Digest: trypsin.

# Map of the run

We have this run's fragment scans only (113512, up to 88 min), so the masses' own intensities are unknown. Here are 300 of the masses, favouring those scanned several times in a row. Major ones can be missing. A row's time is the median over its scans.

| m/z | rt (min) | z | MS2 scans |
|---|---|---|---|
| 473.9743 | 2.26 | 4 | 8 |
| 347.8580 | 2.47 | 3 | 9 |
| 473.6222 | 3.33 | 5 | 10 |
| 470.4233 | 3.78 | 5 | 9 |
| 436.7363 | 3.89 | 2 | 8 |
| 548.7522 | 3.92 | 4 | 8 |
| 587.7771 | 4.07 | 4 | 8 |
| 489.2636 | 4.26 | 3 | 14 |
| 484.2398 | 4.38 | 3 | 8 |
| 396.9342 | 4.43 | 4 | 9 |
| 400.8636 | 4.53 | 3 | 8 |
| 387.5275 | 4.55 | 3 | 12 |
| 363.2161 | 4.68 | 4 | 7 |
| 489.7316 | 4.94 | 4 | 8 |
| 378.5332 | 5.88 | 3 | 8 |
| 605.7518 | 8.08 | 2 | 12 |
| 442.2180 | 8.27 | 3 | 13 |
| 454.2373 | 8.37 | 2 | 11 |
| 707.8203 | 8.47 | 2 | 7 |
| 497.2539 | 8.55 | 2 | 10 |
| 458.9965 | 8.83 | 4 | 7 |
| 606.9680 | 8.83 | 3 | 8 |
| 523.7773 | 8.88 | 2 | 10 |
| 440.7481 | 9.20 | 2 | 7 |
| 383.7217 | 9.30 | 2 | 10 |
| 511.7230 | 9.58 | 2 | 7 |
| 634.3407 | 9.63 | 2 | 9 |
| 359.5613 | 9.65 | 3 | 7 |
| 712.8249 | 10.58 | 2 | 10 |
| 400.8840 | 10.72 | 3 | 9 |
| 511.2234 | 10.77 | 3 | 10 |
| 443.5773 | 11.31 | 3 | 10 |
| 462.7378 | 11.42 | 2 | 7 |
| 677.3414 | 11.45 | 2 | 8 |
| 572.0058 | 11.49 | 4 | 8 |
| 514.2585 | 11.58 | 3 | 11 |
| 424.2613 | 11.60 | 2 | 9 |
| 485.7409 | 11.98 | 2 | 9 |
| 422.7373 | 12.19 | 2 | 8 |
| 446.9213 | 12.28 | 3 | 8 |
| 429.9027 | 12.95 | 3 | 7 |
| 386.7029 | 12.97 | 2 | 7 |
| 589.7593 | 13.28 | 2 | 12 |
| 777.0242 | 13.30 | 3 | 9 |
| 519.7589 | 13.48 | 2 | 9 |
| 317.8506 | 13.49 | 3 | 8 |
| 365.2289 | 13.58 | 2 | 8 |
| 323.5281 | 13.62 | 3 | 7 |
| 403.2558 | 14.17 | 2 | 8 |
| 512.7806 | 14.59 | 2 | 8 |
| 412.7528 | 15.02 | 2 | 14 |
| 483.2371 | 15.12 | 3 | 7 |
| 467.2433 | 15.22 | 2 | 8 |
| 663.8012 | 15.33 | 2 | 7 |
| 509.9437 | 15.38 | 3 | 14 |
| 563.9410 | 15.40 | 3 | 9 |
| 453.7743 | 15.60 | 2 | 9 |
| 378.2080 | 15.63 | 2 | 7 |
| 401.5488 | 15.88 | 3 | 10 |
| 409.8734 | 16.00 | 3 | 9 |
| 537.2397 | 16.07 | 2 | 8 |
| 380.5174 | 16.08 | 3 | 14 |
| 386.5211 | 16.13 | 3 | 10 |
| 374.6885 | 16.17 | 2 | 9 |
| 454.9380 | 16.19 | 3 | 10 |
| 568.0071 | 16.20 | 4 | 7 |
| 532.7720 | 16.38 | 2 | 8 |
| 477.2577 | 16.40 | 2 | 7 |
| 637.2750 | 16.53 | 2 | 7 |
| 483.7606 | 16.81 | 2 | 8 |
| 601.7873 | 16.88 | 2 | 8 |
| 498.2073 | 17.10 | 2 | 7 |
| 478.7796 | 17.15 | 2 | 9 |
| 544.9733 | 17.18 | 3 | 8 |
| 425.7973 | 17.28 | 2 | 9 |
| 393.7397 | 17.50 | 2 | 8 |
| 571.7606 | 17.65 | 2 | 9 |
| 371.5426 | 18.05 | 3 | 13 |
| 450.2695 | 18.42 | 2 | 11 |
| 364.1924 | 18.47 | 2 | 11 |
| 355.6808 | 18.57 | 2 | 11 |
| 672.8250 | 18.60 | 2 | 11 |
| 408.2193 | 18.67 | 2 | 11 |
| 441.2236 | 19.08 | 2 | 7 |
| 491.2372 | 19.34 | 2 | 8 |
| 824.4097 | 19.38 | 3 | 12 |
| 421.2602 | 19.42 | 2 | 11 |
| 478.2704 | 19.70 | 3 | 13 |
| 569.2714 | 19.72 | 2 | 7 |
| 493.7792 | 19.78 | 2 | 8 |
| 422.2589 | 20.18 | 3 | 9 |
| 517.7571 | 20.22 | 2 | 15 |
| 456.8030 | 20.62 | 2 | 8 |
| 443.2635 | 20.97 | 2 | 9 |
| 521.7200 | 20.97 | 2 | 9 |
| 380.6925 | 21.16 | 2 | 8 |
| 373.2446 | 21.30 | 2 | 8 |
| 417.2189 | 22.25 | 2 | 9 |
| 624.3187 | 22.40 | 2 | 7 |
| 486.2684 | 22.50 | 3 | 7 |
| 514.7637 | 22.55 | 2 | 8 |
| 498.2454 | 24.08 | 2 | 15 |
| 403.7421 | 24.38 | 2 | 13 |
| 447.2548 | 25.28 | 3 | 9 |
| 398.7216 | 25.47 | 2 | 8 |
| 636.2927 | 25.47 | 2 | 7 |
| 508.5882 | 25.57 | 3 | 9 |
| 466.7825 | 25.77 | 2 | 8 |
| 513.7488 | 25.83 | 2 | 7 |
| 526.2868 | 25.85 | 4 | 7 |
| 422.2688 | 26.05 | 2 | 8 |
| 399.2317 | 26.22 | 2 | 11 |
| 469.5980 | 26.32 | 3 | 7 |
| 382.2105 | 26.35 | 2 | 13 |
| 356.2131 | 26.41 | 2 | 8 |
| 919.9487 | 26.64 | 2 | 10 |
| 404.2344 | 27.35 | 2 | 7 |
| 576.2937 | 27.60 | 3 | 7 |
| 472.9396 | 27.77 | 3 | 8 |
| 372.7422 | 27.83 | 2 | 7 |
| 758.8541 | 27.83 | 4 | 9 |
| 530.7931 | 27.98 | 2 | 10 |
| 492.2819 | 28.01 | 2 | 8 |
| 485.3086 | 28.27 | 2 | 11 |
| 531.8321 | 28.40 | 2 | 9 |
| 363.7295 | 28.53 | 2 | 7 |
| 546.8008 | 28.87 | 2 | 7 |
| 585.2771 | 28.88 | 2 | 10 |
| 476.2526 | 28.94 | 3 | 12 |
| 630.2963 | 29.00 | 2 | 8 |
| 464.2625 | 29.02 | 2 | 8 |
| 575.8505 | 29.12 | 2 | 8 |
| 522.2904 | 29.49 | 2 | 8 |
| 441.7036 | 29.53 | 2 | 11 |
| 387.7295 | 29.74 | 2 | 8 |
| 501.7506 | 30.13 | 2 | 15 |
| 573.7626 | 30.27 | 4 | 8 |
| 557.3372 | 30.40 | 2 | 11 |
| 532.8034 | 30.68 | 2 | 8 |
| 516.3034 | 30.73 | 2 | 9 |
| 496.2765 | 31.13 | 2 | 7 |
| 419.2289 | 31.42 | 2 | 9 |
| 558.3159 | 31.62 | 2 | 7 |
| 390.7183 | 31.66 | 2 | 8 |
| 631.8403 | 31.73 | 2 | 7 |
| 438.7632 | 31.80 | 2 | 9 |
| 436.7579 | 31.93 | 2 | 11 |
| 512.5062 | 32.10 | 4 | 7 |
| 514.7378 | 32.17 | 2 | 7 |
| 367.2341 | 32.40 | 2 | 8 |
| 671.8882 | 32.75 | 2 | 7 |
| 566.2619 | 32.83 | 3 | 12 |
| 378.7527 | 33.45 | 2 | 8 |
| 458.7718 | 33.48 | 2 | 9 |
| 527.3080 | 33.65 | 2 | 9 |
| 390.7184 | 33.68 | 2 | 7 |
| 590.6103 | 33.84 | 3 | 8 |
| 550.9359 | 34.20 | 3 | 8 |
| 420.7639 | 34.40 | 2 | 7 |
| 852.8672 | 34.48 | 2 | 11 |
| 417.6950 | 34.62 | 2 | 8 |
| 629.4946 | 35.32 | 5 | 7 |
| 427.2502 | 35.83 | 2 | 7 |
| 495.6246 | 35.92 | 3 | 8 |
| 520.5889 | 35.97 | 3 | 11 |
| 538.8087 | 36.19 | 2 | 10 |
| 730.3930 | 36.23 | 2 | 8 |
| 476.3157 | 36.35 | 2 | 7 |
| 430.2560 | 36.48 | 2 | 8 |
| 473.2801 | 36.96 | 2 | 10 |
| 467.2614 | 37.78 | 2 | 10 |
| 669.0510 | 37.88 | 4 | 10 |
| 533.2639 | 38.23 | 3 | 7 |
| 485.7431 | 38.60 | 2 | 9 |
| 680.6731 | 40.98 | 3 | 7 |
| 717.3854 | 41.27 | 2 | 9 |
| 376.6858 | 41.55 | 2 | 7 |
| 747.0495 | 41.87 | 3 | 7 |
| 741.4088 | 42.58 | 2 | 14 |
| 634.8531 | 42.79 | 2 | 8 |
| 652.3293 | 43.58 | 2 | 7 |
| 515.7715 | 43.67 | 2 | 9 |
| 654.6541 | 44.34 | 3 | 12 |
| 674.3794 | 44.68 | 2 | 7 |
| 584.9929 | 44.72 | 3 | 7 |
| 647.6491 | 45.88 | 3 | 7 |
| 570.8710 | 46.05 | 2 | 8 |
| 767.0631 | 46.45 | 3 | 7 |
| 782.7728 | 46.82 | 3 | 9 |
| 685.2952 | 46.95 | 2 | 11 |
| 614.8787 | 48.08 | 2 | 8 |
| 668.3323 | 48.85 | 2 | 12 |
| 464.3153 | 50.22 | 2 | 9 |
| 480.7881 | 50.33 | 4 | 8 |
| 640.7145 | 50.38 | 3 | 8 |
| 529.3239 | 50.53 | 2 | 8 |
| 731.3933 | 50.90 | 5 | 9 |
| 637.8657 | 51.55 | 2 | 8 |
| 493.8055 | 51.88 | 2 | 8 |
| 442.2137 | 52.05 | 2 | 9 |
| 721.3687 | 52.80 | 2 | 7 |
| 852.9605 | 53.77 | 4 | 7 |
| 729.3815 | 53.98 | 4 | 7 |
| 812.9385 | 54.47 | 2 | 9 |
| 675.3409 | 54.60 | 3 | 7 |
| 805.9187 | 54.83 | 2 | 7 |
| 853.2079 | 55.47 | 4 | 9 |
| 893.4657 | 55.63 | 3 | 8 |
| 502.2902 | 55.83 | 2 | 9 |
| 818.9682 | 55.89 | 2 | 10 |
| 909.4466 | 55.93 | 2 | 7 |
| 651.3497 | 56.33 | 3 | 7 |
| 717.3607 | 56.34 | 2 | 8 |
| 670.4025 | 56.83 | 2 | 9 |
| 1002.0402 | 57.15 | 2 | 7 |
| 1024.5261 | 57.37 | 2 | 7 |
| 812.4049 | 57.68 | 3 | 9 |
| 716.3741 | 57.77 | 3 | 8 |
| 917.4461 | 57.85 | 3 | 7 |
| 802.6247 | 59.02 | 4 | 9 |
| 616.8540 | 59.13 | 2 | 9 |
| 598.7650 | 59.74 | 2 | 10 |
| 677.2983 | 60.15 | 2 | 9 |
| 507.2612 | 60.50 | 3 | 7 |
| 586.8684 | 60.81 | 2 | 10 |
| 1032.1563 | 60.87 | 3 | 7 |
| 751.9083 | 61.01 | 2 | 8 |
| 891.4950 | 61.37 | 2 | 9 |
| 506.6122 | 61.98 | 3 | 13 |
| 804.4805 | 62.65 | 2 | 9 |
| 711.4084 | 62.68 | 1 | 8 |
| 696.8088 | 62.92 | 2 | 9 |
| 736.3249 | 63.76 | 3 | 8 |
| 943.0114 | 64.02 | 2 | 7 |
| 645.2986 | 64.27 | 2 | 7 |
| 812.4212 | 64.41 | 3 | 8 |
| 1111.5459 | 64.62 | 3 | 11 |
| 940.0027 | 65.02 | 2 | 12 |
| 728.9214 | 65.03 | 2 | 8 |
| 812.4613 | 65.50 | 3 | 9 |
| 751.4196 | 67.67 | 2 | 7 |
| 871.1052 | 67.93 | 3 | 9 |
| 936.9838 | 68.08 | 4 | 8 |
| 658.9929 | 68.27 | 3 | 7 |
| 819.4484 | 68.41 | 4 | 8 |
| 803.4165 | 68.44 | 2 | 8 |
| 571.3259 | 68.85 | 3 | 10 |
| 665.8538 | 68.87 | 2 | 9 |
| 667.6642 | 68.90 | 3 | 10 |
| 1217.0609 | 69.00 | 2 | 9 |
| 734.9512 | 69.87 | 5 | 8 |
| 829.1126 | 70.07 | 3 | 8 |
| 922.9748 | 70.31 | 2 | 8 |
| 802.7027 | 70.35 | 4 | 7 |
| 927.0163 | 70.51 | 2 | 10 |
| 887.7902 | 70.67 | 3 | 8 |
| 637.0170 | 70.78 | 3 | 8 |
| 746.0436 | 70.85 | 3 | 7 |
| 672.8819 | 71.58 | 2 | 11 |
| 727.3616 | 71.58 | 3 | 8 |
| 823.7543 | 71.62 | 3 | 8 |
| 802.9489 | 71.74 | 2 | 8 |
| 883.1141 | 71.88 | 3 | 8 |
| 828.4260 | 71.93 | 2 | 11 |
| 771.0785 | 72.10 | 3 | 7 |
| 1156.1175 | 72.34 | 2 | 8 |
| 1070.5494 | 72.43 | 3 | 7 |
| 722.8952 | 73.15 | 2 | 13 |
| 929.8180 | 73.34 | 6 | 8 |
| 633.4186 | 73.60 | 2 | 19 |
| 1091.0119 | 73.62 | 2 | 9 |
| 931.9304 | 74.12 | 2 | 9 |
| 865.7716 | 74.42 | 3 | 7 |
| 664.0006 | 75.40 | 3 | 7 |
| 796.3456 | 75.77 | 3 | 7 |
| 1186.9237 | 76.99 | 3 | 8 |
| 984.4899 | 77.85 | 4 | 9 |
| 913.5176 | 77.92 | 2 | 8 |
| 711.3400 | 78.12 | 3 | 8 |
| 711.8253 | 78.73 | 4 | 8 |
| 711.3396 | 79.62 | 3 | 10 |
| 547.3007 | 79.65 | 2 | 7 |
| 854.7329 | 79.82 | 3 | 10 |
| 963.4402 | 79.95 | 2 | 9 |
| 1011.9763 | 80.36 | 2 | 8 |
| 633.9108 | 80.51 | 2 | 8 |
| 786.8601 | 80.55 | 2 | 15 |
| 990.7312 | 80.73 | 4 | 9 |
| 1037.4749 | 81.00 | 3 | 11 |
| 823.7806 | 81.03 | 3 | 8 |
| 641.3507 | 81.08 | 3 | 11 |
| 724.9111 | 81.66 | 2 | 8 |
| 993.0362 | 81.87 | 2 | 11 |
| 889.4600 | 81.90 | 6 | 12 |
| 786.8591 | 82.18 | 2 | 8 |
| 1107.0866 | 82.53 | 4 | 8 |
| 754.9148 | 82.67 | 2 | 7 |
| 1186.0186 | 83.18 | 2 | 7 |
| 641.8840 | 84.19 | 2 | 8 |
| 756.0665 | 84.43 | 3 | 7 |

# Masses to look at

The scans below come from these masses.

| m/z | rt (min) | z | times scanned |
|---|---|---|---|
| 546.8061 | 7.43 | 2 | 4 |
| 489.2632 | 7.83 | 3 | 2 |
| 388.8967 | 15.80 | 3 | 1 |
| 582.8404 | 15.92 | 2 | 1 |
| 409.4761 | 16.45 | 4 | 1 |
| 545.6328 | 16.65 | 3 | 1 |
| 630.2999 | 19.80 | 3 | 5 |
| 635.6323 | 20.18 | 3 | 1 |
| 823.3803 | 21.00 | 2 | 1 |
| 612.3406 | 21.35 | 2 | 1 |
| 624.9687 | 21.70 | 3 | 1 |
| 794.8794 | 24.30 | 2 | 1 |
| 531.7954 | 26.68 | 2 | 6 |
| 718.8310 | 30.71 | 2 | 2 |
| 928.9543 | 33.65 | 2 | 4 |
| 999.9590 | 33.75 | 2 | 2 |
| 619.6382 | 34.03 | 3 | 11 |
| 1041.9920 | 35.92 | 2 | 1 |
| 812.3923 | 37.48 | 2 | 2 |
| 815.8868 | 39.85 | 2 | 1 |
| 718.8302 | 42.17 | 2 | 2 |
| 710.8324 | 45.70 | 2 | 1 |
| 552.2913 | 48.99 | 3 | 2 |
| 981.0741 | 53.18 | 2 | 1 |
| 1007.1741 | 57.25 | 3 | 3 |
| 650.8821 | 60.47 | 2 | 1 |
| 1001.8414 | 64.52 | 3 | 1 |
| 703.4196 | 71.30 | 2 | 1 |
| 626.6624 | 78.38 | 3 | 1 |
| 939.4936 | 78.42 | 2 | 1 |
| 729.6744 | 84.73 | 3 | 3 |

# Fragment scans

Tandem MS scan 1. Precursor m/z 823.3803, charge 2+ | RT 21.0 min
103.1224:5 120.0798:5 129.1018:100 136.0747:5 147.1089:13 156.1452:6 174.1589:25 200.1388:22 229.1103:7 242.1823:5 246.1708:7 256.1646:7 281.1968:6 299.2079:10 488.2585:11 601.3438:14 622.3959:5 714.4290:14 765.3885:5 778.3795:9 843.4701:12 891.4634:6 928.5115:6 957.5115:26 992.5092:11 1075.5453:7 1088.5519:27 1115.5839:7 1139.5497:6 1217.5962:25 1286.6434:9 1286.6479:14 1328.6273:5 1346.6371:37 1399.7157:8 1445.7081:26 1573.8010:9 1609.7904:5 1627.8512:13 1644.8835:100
Top hit: STGNFM[Oxidation]TLQQM[Oxidation]VEK
How sure: probable, 90%
Fragment assignments: imm. F (120.0798) | y1-H2O (129.1018) | y6 (778.3795) | y7 (891.4634) | y8-CH4SO (928.5115) | y8 (992.5092) | y9-CH4SO (1075.5453) | y9 (1139.5497)
Probably mixed in: AKVEEMNEIINQAR, charge 2, m/z 822.93; its peaks: b2 (200.1388) | b3 (299.2079) | y4 (488.2585) | y5 (601.3438) | y6 (714.4290) | y7 (843.4701) | y8 (957.5115) | y9 (1088.5519) | y10 (1217.5962) | y11 (1346.6371) | y12 (1445.7081) | y13 (1573.8010)

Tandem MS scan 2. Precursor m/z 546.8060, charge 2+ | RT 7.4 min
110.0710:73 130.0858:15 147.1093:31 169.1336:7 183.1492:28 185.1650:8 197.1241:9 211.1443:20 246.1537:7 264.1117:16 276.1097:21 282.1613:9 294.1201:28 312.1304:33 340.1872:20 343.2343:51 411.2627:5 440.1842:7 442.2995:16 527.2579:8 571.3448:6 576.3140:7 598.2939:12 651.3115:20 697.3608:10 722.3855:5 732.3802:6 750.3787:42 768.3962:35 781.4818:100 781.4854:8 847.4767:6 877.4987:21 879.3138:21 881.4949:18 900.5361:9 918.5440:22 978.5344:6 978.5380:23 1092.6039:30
Top hit: SSHPIEVPVK
How sure: confident, 99%
Fragment assignments: imm. H (110.0710) | y1-NH3 (130.0858) | internal PI-CO (183.1492) | internal PI (211.1443) | b3-H2O (294.1201) | b3 (312.1304) | internal PIE (340.1872) | y3 (343.2343) | y4 (442.2995) | y5 (571.3448) | b6 (651.3115) | a7 (722.3855) | b7 (750.3787) | y7 (781.4818) | y8-H2O (900.5361) | y8 (918.5440) | prec (1092.6039)

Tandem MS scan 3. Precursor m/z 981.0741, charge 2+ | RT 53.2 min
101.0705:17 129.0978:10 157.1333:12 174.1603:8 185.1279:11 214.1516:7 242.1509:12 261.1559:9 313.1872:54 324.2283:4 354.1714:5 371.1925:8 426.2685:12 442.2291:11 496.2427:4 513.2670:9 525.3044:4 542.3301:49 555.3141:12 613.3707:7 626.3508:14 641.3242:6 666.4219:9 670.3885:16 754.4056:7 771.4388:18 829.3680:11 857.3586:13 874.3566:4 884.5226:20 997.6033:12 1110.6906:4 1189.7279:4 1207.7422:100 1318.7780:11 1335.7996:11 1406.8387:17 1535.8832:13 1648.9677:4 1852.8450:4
Top hit: AIQIEAQPIILTGAPAINK
How sure: confident, 99%
Fragment assignments: imm. Q (101.0705) | a2 (157.1333) | b2 (185.1279) | internal IQ (242.1509) | y2 (261.1559) | b3 (313.1872) | internal PII (324.2283) | internal QIE (371.1925) | b4 (426.2685) | internal QIEA (442.2291) | y5-NH3 (525.3044) | y5 (542.3301) | b5 (555.3141) | y6 (613.3707) | b6 (626.3508) | y7 (670.3885) | b7 (754.4056) | y8 (771.4388) | y9 (884.5226) | y10 (997.6033) | y11 (1110.6906) | y12-H2O (1189.7279) | y12 (1207.7422) | y13-NH3 (1318.7780) | y13 (1335.7996) | y14 (1406.8387) | y15 (1535.8832) | y16 (1648.9677)

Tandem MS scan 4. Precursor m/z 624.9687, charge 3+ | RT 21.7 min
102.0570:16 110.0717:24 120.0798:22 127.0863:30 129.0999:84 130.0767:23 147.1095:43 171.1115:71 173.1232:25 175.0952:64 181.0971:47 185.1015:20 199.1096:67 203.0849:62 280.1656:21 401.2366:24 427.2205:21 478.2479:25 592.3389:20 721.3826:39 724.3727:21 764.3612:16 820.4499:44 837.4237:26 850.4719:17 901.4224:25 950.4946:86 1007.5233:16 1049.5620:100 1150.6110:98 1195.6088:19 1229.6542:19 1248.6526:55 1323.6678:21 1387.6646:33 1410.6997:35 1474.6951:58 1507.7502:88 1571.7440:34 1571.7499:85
Top hit: AMVPSGASTGIHEALEM[Oxidation]R
How sure: probable, 90%
Fragment assignments: imm. H (110.0717) | b2 (203.0849) | y6 (764.3612) | y7-CH4SO (837.4237) | y7 (901.4224) | y9-CH4SO (1007.5233) | y11-CH4SO (1195.6088) | y13-CH4SO (1323.6678) | y13 (1387.6646) | y14-CH4SO (1410.6997) | y14 (1474.6951) | y15-CH4SO (1507.7502) | y15 (1571.7499)

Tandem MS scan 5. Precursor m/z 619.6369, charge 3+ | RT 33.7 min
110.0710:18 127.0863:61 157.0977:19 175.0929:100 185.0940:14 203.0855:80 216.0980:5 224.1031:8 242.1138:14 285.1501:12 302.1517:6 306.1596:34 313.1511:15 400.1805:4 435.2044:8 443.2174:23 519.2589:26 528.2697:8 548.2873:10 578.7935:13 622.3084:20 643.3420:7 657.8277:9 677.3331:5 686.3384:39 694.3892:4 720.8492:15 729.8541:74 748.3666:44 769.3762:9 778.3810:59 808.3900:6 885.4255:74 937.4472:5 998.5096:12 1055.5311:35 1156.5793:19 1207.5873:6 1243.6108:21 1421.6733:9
Against scan 4, the neutral mass is about 16.00 Da lighter. Shared peaks include scan 4's b2. Moved by the same mass: that scan's y6 to 748.3666, y7 to 885.4255.
Top hit: AMVPSGASTGIHEALEMR
How sure: confident, 99%
Fragment assignments: imm. H (110.0710) | internal PS-CO (157.0977) | a2 (175.0929) | internal PS (185.0940) | b2 (203.0855) | internal SGA (216.0980) | internal PSG-H2O (224.1031) | internal PSG (242.1138) | b3 (302.1517) | y2 (306.1596) | internal PSGA (313.1511) | internal PSGAS (400.1805) | y3 (435.2044) | y7²⁺ (443.2174) | y9-H2O²⁺ (519.2589) | y9²⁺ (528.2697) | y4 (548.2873) | y10²⁺ (578.7935) | y11²⁺ (622.3084) | y12²⁺ (657.8277) | y13-H2O²⁺ (677.3331) | y13²⁺ (686.3384) | y14-H2O²⁺ (720.8492) | y14²⁺ (729.8541) | y6 (748.3666) | y15-H2O²⁺ (769.3762) | y15²⁺ (778.3810) | y7 (885.4255) | y8 (998.5096) | y9 (1055.5311) | y10 (1156.5793) | y11 (1243.6108)

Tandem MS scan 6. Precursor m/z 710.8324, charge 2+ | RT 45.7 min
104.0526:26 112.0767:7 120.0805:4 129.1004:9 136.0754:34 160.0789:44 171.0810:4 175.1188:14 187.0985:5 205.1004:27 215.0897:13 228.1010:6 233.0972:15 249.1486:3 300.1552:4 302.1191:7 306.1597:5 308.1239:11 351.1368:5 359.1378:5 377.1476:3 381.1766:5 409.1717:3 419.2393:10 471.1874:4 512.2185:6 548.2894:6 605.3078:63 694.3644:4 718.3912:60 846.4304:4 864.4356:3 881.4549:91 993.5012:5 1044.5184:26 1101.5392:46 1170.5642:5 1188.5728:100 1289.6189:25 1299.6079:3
Top hit: MTSGYYLGEIMR
How sure: confident, 99%
Fragment assignments: imm. M (104.0526) | imm. Y (136.0754) | y1 (175.1188) | a2 (205.1004) | b2 (233.0972) | internal LGE (300.1552) | b3-H2O (302.1191) | y2 (306.1597) | internal SGY (308.1239) | b4-H2O (359.1378) | b4 (377.1476) | internal TSGY (409.1717) | y3 (419.2393) | internal SGYY (471.1874) | y4 (548.2894) | y5 (605.3078) | y6 (718.3912) | y7-NH3 (864.4356) | y7 (881.4549) | y8 (1044.5184) | y9 (1101.5392) | y10-H2O (1170.5642) | y10 (1188.5728) | y11 (1289.6189)

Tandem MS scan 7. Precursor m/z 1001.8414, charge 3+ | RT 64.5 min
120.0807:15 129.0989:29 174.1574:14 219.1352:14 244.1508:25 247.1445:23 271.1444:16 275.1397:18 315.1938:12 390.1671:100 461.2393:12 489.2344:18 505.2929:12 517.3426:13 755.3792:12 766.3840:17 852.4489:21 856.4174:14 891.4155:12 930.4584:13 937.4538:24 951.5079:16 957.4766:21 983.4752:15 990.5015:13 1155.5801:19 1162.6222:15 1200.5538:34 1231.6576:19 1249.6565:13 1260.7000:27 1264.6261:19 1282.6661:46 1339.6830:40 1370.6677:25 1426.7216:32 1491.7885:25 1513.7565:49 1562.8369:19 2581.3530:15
Top hit: APEALFHPSVLSLEAAGIDQTTYNSIMK
How sure: probable, 90%
Fragment assignments: imm. F (120.0807) | y4-NH3 (461.2393) | y6 (755.3792) | b7 (766.3840) | y7 (856.4174) | y8 (957.4766) | b11 (1162.6222) | y10 (1200.5538) | b12-H2O (1231.6576) | b12 (1249.6565) | y12 (1370.6677) | b14 (1491.7885) | b15 (1562.8369)

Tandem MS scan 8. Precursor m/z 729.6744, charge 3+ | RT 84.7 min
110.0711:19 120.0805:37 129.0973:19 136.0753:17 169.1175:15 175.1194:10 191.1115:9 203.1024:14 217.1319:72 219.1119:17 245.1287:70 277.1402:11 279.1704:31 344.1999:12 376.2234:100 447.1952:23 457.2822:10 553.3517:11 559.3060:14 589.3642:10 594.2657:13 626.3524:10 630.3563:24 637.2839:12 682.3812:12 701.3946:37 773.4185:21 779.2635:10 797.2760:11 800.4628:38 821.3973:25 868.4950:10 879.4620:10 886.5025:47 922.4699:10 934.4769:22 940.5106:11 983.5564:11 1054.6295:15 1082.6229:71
Top hit: MSQM[Oxidation]ESSIETIINIFHQY
How sure: likely, 65%
Alternative assignments: M[Oxidation]SQMESSIETIINIFHQY (unlikely, 25%)
Positional isomers that this scan does not fully resolve.
Fragment assignments, taking the likeliest candidate: imm. H (110.0711) | imm. F (120.0805) | imm. Y (136.0753) | y3 (447.1952) | y4 (594.2657) | b7-H2O (779.2635) | b7 (797.2760) | y6 (821.3973) | y7 (934.4769)

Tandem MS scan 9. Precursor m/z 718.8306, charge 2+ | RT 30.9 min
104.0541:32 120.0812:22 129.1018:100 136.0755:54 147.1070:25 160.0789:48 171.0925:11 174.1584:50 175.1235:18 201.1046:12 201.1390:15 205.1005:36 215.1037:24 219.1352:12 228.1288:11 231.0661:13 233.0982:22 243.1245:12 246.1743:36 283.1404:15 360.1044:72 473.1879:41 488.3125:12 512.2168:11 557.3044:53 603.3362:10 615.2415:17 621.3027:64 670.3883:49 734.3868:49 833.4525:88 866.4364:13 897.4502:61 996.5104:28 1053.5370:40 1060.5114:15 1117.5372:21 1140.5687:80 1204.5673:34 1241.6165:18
Compared with scan 6, the neutral mass is about 16.00 Da heavier. Shared peaks include that scan's b2. Moved by the same mass: that scan's y5 to 621.3027, y6 to 734.3868, y7 to 897.4502, y8 to 1060.5114, y9 to 1117.5372.
Top hit: MTSGYYLGEIM[Oxidation]R
How sure: confident, 99%
Fragment assignments: imm. M (104.0541) | imm. Y (136.0755) | a2 (205.1005) | b2 (233.0982) | y5-CH4SO (557.3044) | y5 (621.3027) | y6-CH4SO (670.3883) | y6 (734.3868) | y7-CH4SO (833.4525) | y7 (897.4502) | y8-CH4SO (996.5104) | y9-CH4SO (1053.5370) | y8 (1060.5114) | y9 (1117.5372) | y10-CH4SO (1140.5687) | y10 (1204.5673) | y11-CH4SO (1241.6165)

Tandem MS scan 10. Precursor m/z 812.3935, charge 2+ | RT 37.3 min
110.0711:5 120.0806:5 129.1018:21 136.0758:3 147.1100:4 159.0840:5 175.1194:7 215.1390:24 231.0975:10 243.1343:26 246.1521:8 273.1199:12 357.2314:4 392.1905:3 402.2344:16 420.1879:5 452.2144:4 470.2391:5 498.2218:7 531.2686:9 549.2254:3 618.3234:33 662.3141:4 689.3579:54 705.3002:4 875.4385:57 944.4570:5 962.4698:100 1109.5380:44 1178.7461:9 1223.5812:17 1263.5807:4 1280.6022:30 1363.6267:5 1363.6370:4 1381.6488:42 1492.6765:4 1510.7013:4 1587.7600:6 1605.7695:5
Top hit: IETGNFSWASEGVAR
How sure: confident, 99%
Fragment assignments: imm. F (120.0806) | y1 (175.1194) | a2 (215.1390) | internal ET (231.0975) | b2 (243.1343) | internal TGN (273.1199) | internal TGNF (420.1879) | b5-NH3 (498.2218) | y6 (618.3234) | b6 (662.3141) | y7 (689.3579) | y8 (875.4385) | y9-H2O (944.4570) | y9 (962.4698) | y10 (1109.5380) | y11 (1223.5812) | y12-NH3 (1263.5807) | y12 (1280.6022) | y13-H2O (1363.6370) | y13 (1381.6488) | y14-H2O (1492.6765) | y14 (1510.7013)

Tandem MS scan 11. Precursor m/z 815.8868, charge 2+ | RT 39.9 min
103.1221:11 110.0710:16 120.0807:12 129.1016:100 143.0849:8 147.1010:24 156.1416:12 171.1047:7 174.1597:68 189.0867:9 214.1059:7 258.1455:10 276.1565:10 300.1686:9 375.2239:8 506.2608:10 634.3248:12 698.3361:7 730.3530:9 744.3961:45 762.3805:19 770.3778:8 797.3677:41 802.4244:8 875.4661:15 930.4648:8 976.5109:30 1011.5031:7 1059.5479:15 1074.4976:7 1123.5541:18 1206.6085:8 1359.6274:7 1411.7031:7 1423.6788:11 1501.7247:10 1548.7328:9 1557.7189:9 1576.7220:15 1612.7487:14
Top hit: STGNFM[Oxidation]TLQQMVEK via the M+1 peak
How sure: confident, 99%
Fragment assignments: imm. F (120.0807) | y1-H2O (129.1016) | b2 (189.0867) | y2-H2O (258.1455) | y2 (276.1565) | y3 (375.2239) | y4 (506.2608) | y5 (634.3248) | y6 (762.3805) | y7 (875.4661) | y8 (976.5109) | y9-CH4SO (1059.5479) | y9 (1123.5541) | y12-H2O (1423.6788)

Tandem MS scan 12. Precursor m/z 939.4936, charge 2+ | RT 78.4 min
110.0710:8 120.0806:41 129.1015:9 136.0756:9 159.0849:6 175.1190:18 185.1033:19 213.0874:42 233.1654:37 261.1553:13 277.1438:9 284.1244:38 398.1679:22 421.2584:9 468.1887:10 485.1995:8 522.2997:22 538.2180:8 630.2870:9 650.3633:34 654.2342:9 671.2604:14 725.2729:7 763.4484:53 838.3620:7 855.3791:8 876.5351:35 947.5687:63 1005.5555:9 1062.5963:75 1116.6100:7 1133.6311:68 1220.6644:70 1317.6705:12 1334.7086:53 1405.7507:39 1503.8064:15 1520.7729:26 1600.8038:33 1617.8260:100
Top hit: FLPDANSADALLQTFVR
How sure: confident, 99%
Fragment assignments: imm. F (120.0806) | y1 (175.1190) | internal PD (213.0874) | a2 (233.1654) | internal PDA (284.1244) | internal PDAN (398.1679) | y3 (421.2584) | internal PDANS (485.1995) | y4 (522.2997) | y5 (650.3633) | y6 (763.4484) | y7 (876.5351) | y8 (947.5687) | y9 (1062.5963) | y10-NH3 (1116.6100) | y10 (1133.6311) | y11 (1220.6644) | y12-NH3 (1317.6705) | y12 (1334.7086) | y13 (1405.7507) | y14 (1520.7729) | y15-NH3 (1600.8038) | y15 (1617.8260)

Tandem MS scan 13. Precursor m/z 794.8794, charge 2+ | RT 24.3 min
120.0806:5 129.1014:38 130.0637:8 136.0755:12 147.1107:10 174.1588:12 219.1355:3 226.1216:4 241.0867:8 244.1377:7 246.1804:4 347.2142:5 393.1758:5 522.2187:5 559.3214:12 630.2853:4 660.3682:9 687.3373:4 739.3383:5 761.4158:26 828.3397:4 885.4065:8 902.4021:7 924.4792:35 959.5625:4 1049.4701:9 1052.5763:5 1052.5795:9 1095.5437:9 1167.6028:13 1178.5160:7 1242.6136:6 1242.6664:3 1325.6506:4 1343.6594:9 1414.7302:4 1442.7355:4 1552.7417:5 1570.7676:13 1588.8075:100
Top hit: [Acetyl]-SEYDKYTTPLSSR
How sure: confident, 99%
Fragment assignments: imm. Y (136.0755) | y2-H2O (244.1377) | y5 (559.3214) | y6 (660.3682) | y7 (761.4158) | b6 (828.3397) | y8 (924.4792) | y9 (1052.5763) | y10 (1167.6028)

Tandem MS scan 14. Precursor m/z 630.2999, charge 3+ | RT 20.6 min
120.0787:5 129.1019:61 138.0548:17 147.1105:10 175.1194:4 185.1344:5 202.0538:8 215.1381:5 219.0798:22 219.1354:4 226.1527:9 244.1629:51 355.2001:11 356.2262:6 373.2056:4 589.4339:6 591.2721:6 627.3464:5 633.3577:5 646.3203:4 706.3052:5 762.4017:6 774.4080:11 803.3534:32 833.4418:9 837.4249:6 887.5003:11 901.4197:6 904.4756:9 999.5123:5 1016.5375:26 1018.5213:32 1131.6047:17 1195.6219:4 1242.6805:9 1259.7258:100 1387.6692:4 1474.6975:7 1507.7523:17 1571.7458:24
Compared with scan 4, this peptide measures about 15.99 Da heavier. Shared peaks include scan 4's y7, y13, y14 and y15. Shifted by that mass: scan 4's b2 to 219.0798.
Top hit: AM[Oxidation]VPSGASTGIHEALEM[Oxidation]R
How sure: probable, 90%
Fragment assignments: y1 (175.1194) | b2 (219.0798) | y7-CH4SO (837.4249) | y7 (901.4197) | y13 (1387.6692) | y14 (1474.6975) | y15-CH4SO (1507.7523) | y15 (1571.7458)
Probably mixed in: KLNAAEFIEPK, charge 2, m/z 630.35; its peaks: y3 (373.2056) | b6 (627.3464) | y5 (633.3577) | y6 (762.4017) | y7 (833.4418) | b8 (887.5003) | y8 (904.4756) | b9 (1016.5375) | y9 (1018.5213) | y10 (1131.6047)

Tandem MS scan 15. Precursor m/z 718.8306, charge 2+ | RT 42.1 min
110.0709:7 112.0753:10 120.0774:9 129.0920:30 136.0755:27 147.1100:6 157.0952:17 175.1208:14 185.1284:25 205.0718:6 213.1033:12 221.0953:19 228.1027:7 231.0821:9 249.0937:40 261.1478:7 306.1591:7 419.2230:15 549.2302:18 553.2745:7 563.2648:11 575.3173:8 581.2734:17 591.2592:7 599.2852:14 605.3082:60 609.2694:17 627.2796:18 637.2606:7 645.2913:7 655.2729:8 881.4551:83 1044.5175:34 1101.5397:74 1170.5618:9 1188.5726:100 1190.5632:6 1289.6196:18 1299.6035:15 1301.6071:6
Compared with scan 6, the neutral mass is about 16.00 Da heavier. Recurring here: scan 6's y1, y2, y5, y7, y8, y9, y10 and y11. Moved by the same mass: scan 6's b2 to 249.0937.
Top hit: M[Oxidation]TSGYYLGEIMR
How sure: confident, 99%
Fragment assignments: imm. Y (136.0755) | y1 (175.1208) | a2 (221.0953) | b2-H2O (231.0821) | b2 (249.0937) | y2 (306.1591) | y5 (605.3082) | b6-CH4SO (655.2729) | y7 (881.4551) | y8 (1044.5175) | y9 (1101.5397) | y10-H2O (1170.5618) | y10 (1188.5726) | y11 (1289.6196)

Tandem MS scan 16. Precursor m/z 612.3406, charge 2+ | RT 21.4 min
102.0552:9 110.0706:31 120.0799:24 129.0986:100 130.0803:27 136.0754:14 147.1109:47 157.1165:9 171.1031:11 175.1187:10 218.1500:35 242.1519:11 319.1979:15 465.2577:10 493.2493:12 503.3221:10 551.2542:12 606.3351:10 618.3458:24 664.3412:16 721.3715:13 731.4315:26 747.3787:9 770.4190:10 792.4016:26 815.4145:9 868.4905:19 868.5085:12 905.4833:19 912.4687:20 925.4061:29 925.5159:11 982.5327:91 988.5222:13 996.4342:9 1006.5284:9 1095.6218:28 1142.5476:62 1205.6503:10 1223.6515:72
Top hit: GAIGGHIDALTAK
How sure: confident, 99%
Fragment assignments: imm. H (110.0706) | y1 (147.1109) | y2 (218.1500) | b3 (242.1519) | y3 (319.1979) | a6 (465.2577) | b6 (493.2493) | y5 (503.3221) | b7 (606.3351) | y6 (618.3458) | b8 (721.3715) | y7 (731.4315) | b9 (792.4016) | y8 (868.4905) | b10 (905.4833) | y9 (925.5159) | y10 (982.5327) | b11-H2O (988.5222) | b11 (1006.5284) | y11 (1095.6218)

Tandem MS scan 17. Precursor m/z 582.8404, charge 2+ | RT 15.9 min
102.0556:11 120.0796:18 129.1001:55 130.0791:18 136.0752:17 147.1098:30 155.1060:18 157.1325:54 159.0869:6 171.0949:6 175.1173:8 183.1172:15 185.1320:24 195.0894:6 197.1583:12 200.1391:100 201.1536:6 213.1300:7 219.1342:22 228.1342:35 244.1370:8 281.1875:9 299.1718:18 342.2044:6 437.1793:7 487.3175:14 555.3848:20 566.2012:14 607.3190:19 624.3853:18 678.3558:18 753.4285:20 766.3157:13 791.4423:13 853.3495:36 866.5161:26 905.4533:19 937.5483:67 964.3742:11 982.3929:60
Top hit: NIALEHGVALK
How sure: confident, 99%
Fragment assignments: imm. E (102.0556) | a2 (200.1391) | b2 (228.1342) | b3 (299.1718) | y5 (487.3175) | y6 (624.3853) | b6 (678.3558) | y7 (753.4285) | y8 (866.5161) | y9 (937.5483)

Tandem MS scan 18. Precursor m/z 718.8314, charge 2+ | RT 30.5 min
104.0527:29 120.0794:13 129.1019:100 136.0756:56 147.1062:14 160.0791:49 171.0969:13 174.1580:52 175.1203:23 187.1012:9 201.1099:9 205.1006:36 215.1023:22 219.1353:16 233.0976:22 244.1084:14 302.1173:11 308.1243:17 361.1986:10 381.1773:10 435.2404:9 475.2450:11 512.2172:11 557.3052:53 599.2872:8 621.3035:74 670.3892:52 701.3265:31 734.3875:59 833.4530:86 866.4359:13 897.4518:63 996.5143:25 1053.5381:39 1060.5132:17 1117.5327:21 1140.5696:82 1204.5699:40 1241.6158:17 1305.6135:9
Same precursor as scan 9 and at about the same time. The peaks in common include scan 9's b2, y5, y6, y7, y8, y9 and y10.
Top hit: MTSGYYLGEIM[Oxidation]R
How sure: confident, 99%
Fragment assignments: imm. M (104.0527) | imm. Y (136.0756) | y1 (175.1203) | a2 (205.1006) | b2 (233.0976) | b3-H2O (302.1173) | internal SGY (308.1243) | y3 (435.2404) | y5-CH4SO (557.3052) | y5 (621.3035) | y6-CH4SO (670.3892) | y6 (734.3875) | y7-CH4SO (833.4530) | y7 (897.4518) | y8-CH4SO (996.5143) | y9-CH4SO (1053.5381) | y8 (1060.5132) | y9 (1117.5327) | y10-CH4SO (1140.5696) | y10 (1204.5699) | y11-CH4SO (1241.6158) | y11 (1305.6135)

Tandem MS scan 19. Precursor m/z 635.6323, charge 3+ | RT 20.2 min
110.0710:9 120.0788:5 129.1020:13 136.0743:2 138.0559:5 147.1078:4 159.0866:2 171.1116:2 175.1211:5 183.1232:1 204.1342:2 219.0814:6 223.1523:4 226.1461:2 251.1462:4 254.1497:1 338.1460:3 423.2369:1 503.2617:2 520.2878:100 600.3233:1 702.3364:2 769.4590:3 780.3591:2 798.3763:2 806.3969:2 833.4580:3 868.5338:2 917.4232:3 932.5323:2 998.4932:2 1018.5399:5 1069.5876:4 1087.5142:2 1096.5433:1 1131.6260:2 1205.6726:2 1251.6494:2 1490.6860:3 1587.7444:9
Against scan 14, the neutral mass is about 16.00 Da heavier. Recurring here: scan 14's b2 and y1. Shifted by that mass: that scan's y7 to 917.4232, y14 to 1490.6860, y15 to 1587.7444.
Top hit: AM[Oxidation]VPSGASTGIHEALEM[Dioxidation]R
How sure: probable, 90%
Fragment assignments: imm. H (110.0710) | y1 (175.1211) | b2 (219.0814) | b3-CH4SO (254.1497) | y2 (338.1460) | y13²⁺ (702.3364) | y6 (780.3591) | y7 (917.4232) | y9 (1087.5142) | y14 (1490.6860) | y15 (1587.7444)

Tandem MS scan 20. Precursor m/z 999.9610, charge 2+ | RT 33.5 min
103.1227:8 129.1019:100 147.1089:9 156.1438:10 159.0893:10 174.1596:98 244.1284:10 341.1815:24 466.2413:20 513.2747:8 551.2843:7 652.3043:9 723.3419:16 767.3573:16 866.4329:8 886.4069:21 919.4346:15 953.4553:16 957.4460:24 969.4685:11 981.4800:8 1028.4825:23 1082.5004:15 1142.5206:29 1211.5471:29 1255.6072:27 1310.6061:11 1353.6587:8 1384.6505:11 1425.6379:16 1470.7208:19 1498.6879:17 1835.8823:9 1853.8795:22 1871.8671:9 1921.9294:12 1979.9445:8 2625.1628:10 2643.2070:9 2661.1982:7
Top hit: LTSNSADVEESVTDEFQK
How sure: probable, 90%
Fragment assignments: y1-H2O (129.1019) | y4 (551.2843) | y6 (767.3573) | y7 (866.4329) | y8 (953.4553) | y9 (1082.5004) | y10 (1211.5471) | y11 (1310.6061) | y12 (1425.6379)

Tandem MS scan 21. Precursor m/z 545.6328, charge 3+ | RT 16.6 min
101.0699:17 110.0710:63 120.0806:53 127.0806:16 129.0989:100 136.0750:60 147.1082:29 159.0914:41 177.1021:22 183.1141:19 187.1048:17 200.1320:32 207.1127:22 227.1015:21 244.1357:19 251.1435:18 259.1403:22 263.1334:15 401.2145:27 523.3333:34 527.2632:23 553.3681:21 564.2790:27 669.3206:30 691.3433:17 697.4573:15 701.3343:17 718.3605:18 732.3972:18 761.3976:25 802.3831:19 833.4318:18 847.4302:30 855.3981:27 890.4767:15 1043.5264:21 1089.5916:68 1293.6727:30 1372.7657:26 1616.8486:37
Top hit: QVLHILQTHYPER via the M+1 peak
How sure: confident, 99%
Fragment assignments: a1 (101.0699) | imm. H (110.0710) | imm. Y (136.0750) | y3 (401.2145) | y4 (564.2790) | y5 (701.3343) | y6 (802.3831) | y8 (1043.5264) | y10 (1293.6727)

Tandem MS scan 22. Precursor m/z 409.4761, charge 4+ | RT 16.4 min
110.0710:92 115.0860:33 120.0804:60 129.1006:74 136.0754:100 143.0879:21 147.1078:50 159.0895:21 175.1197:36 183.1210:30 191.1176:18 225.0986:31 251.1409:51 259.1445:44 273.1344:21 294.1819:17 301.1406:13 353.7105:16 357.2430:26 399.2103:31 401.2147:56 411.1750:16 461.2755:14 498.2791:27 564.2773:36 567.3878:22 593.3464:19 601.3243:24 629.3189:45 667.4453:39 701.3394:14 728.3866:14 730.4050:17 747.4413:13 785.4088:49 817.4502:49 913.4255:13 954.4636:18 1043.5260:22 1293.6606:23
Top hit: QVLHILQTHYPER via the M+1 peak
How sure: confident, 99%
Fragment assignments: imm. H (110.0710) | imm. Y (136.0754) | y1 (175.1197) | y3 (401.2147) | y4 (564.2773) | y5 (701.3394) | y7-NH3 (913.4255) | y8 (1043.5260) | y10 (1293.6606)

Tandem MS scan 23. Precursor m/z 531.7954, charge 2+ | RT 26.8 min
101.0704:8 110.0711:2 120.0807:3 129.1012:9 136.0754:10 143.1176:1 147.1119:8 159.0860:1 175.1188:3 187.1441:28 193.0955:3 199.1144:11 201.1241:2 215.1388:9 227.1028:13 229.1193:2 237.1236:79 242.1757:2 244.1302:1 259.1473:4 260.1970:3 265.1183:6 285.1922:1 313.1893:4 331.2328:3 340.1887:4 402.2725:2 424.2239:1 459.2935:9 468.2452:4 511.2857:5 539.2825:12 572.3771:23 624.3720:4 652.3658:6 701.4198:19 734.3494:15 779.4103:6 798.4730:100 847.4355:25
Top hit: TYPELGAALK
How sure: confident, 99%
Fragment assignments: y1-H2O (129.1012) | imm. Y (136.0754) | y1 (147.1119) | internal PE (227.1028) | a2 (237.1236) | y2 (260.1970) | b2 (265.1183) | internal LGAA (313.1893) | y3 (331.2328) | internal PEL (340.1887) | y4 (402.2725) | y5 (459.2935) | internal PELGA (468.2452) | internal PELGAA (539.2825) | y6 (572.3771) | y7 (701.4198) | y8 (798.4730)

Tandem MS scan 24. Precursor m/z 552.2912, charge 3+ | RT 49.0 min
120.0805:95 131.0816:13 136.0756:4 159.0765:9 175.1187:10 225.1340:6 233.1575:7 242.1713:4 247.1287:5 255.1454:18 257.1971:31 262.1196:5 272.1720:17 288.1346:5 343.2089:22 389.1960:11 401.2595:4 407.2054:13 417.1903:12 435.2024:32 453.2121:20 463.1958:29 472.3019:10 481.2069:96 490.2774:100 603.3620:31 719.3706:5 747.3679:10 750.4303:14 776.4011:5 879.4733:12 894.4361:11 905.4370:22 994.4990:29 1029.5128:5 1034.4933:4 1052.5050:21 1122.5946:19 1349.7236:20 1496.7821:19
Top hit: GTFGGLKDEFIFAPR
How sure: confident, 99%
Fragment assignments: imm. F (120.0805) | a2 (131.0816) | b2 (159.0765) | y1 (175.1187) | y2-NH3 (255.1454) | internal FGG (262.1196) | y2 (272.1720) | b3-H2O (288.1346) | y3 (343.2089) | y4 (490.2774) | y5 (603.3620) | y6 (750.4303) | b8 (776.4011) | y7 (879.4733) | b9 (905.4370) | y8 (994.4990) | b10-H2O (1034.4933) | b10 (1052.5050) | y9 (1122.5946) | y12 (1349.7236) | y13 (1496.7821)

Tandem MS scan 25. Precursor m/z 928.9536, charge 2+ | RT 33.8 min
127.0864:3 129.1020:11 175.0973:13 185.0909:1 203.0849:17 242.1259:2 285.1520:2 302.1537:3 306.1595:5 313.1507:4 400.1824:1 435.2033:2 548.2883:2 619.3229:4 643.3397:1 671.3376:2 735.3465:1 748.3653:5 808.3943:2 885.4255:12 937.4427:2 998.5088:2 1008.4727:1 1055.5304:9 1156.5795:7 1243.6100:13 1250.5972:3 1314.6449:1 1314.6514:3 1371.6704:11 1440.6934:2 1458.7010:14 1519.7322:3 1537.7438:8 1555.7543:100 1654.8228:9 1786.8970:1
The same neutral mass as scan 5, at another charge and at about the same time. Shared peaks include that scan's y3, y4, y6, y7, y8, y9, y10 and y11.
Top hit: AMVPSGASTGIHEALEMR
How sure: confident, 99%
Fragment assignments: internal PS (185.0909) | b2 (203.0849) | b3 (302.1537) | y2 (306.1595) | internal PSGA (313.1507) | internal PSGAS (400.1824) | y3 (435.2033) | y4 (548.2883) | y5 (619.3229) | y6 (748.3653) | y7 (885.4255) | y8 (998.5088) | y9 (1055.5304) | y10 (1156.5795) | y11 (1243.6100) | y12 (1314.6449) | y13 (1371.6704) | y14-H2O (1440.6934) | y14 (1458.7010) | y15-H2O (1537.7438) | y15 (1555.7543) | y16 (1654.8228)

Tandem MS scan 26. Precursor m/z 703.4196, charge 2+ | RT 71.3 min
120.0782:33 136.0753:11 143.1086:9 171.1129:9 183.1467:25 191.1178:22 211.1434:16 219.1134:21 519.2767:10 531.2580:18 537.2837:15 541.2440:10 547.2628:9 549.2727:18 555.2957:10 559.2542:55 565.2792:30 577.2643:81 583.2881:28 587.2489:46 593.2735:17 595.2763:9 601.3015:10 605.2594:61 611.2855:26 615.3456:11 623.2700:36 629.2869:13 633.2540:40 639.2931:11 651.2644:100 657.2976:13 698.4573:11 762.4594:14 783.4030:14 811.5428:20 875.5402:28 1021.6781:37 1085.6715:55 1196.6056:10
Top hit: AFTPIIM[Oxidation]LTILR via the M+1 peak
How sure: likely, 70%
Fragment assignments: imm. F (120.0782) | a2 (191.1178) | b2 (219.1134) | y6-CH4SO (698.4573) | y6 (762.4594) | y7-CH4SO (811.5428) | y7 (875.5402) | y9-CH4SO (1021.6781) | y9 (1085.6715)

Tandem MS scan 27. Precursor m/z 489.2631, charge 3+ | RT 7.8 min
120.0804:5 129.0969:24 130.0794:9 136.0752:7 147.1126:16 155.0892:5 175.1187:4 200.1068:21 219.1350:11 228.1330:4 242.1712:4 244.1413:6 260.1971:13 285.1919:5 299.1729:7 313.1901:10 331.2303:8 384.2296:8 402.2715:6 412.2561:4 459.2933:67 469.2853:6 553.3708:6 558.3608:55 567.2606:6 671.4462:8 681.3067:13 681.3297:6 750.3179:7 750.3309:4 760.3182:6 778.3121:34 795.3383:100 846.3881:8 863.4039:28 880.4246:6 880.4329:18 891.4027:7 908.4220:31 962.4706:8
Top hit: KDHGEGGNIVGAALK
How sure: confident, 99%
Fragment assignments: y1 (147.1126) | internal NI (228.1330) | y2 (260.1971) | internal VGAA (299.1729) | internal GAAL (313.1901) | y3 (331.2303) | y4 (402.2715) | y5 (459.2933) | y6 (558.3608) | y7 (671.4462) | b8-NH3 (778.3121) | b8 (795.3383) | a9 (880.4246) | b9-NH3 (891.4027) | b9 (908.4220)

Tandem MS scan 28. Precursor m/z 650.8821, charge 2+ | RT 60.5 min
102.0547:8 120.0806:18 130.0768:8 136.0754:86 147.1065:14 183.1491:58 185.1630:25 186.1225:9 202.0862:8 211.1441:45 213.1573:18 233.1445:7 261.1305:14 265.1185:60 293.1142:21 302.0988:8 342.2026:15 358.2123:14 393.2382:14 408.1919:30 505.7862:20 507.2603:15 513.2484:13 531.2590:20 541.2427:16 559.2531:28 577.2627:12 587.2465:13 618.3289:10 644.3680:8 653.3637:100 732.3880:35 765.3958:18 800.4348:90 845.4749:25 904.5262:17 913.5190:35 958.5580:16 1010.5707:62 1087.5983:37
Top hit: no peptide assigned
A peptide near this m/z would explain some peaks: IVELISVLEER, charge 2, m/z 650.38; its peaks: b3 (342.2026) | y6 (732.3880) | y7 (845.4749) | y8 (958.5580) | y9 (1087.5983)

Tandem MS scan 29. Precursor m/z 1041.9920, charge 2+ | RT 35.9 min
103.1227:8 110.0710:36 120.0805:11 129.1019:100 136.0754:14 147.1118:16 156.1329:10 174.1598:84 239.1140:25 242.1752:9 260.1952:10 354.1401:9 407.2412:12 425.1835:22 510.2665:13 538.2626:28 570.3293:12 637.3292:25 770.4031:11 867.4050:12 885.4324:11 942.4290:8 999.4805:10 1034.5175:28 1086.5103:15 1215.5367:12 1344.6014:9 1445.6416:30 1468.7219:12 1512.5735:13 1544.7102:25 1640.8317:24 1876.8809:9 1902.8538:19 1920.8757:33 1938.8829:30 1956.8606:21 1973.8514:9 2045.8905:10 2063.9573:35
Top hit: HTDAIVTENSEN[Deamidated]AEYFLK via the M+1 peak
How sure: probable, 90%
Fragment assignments: imm. H (110.0710) | imm. F (120.0805) | y1-H2O (129.1019) | imm. Y (136.0754) | y1 (147.1118) | b2 (239.1140) | y2 (260.1952) | b3 (354.1401) | b4 (425.1835) | a5 (510.2665) | b5 (538.2626) | y4 (570.3293) | b6 (637.3292) | y6 (770.4031) | b8 (867.4050) | y7 (885.4324) | y10 (1215.5367) | y11 (1344.6014) | y12 (1445.6416) | y13 (1544.7102)

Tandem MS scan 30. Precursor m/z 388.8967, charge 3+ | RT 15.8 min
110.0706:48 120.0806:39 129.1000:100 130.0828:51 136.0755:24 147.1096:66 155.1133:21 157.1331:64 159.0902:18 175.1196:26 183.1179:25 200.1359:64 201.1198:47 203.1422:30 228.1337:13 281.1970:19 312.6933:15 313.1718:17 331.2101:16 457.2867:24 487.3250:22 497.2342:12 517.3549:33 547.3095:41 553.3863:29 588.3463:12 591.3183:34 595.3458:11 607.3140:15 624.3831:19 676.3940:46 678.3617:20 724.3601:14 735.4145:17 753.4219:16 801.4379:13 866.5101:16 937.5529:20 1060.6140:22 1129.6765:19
Same neutral mass as scan 17, at another charge and at about the same time. Shared peaks include scan 17's b2, b6, y5, y6, y7, y8 and y9.
Top hit: NIALEHGVALK
How sure: confident, 99%
Fragment assignments: imm. H (110.0706) | a2 (200.1359) | b2 (228.1337) | y6²⁺ (312.6933) | y5 (487.3250) | y6 (624.3831) | b6 (678.3617) | y7-H2O (735.4145) | y7 (753.4219) | y8 (866.5101) | y9 (937.5529)

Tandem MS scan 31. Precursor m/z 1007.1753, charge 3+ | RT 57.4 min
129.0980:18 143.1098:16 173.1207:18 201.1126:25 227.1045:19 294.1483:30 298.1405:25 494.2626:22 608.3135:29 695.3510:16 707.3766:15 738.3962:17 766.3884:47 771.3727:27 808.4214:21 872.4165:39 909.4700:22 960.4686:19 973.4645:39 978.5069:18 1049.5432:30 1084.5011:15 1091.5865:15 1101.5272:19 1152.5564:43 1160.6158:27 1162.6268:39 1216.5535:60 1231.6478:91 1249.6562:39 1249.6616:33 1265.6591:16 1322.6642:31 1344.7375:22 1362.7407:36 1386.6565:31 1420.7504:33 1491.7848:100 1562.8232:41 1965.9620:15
Against scan 7, this peptide measures about 16.00 Da heavier. The peaks in common include that scan's b7, b11, b12, b14 and b15. Moved by the same mass: scan 7's y6 to 771.3727, y7 to 872.4165, y8 to 973.4645, y10 to 1216.5535, y12 to 1386.6565.
Top hit: APEALFHPSVLSLEAAGIDQTTYNSIM[Oxidation]K
How sure: confident, 99%
Fragment assignments: internal PE (227.1045) | y2 (294.1483) | b3 (298.1405) | y4 (494.2626) | y5 (608.3135) | internal PEALFH (695.3510) | y6-CH4SO (707.3766) | a7 (738.3962) | b7 (766.3884) | y6 (771.3727) | b16-H2O²⁺ (808.4214) | y7 (872.4165) | y8-CH4SO (909.4700) | y8 (973.4645) | b10 (1049.5432) | y9-NH3 (1084.5011) | y9 (1101.5272) | y10-CH4SO (1152.5564) | b11 (1162.6268) | y10 (1216.5535) | b12-H2O (1231.6478) | b12 (1249.6562) | y12-CH4SO (1322.6642) | b13-H2O (1344.7375) | b13 (1362.7407) | y12 (1386.6565) | b14 (1491.7848) | b15 (1562.8232)

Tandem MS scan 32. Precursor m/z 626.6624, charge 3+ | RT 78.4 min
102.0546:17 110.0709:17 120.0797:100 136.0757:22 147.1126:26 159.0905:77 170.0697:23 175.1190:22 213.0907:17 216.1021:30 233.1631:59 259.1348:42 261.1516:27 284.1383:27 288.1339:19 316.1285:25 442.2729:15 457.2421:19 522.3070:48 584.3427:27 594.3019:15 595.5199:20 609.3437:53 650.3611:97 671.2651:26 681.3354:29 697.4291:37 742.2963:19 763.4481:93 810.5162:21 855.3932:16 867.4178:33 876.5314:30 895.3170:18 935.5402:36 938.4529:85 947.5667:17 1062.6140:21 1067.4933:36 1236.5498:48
Same neutral mass as scan 12, at another charge and at about the same time. Recurring here: that scan's y1, y4, y5, y6, y7 and y8.
Top hit: FLPDANSADALLQTFVR
How sure: probable, 90%
Fragment assignments: imm. F (120.0797) | y1 (175.1190) | a2 (233.1631) | y4 (522.3070) | y5 (650.3611) | y6 (763.4481) | y7 (876.5314) | y8 (947.5667)

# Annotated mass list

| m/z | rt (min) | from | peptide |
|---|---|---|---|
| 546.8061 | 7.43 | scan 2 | SSHPIEVPVK |
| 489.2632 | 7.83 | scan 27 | KDHGEGGNIVGAALK |
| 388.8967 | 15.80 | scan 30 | NIALEHGVALK |
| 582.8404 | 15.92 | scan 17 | NIALEHGVALK |
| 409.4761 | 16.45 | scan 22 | QVLHILQTHYPER via the M+1 peak |
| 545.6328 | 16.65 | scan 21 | QVLHILQTHYPER via the M+1 peak |
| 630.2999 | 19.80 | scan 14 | AM[Oxidation]VPSGASTGIHEALEM[Oxidation]R |
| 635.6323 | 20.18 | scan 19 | AM[Oxidation]VPSGASTGIHEALEM[Dioxidation]R |
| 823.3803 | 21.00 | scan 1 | STGNFM[Oxidation]TLQQM[Oxidation]VEK |
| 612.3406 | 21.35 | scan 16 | GAIGGHIDALTAK |
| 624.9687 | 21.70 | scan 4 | AMVPSGASTGIHEALEM[Oxidation]R |
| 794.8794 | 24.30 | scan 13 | [Acetyl]-SEYDKYTTPLSSR |
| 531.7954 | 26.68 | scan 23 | TYPELGAALK |
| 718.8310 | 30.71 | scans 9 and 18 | MTSGYYLGEIM[Oxidation]R |
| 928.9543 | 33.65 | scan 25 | AMVPSGASTGIHEALEMR |
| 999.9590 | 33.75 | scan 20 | LTSNSADVEESVTDEFQK |
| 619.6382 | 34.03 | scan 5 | AMVPSGASTGIHEALEMR |
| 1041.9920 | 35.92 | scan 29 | HTDAIVTENSEN[Deamidated]AEYFLK via the M+1 peak |
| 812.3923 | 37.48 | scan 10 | IETGNFSWASEGVAR |
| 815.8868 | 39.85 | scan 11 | STGNFM[Oxidation]TLQQMVEK via the M+1 peak |
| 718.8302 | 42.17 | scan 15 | M[Oxidation]TSGYYLGEIMR |
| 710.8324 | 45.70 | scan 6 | MTSGYYLGEIMR |
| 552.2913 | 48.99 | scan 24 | GTFGGLKDEFIFAPR |
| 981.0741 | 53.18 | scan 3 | AIQIEAQPIILTGAPAINK |
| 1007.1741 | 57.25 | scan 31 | APEALFHPSVLSLEAAGIDQTTYNSIM[Oxidation]K |
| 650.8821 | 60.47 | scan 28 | unknown |
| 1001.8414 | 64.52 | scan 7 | APEALFHPSVLSLEAAGIDQTTYNSIMK |
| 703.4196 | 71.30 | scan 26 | AFTPIIM[Oxidation]LTILR via the M+1 peak (uncertain) |
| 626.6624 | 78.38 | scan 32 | FLPDANSADALLQTFVR |
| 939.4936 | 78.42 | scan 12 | FLPDANSADALLQTFVR |
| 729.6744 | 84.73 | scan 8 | MSQM[Oxidation]ESSIETIINIFHQY (site uncertain) |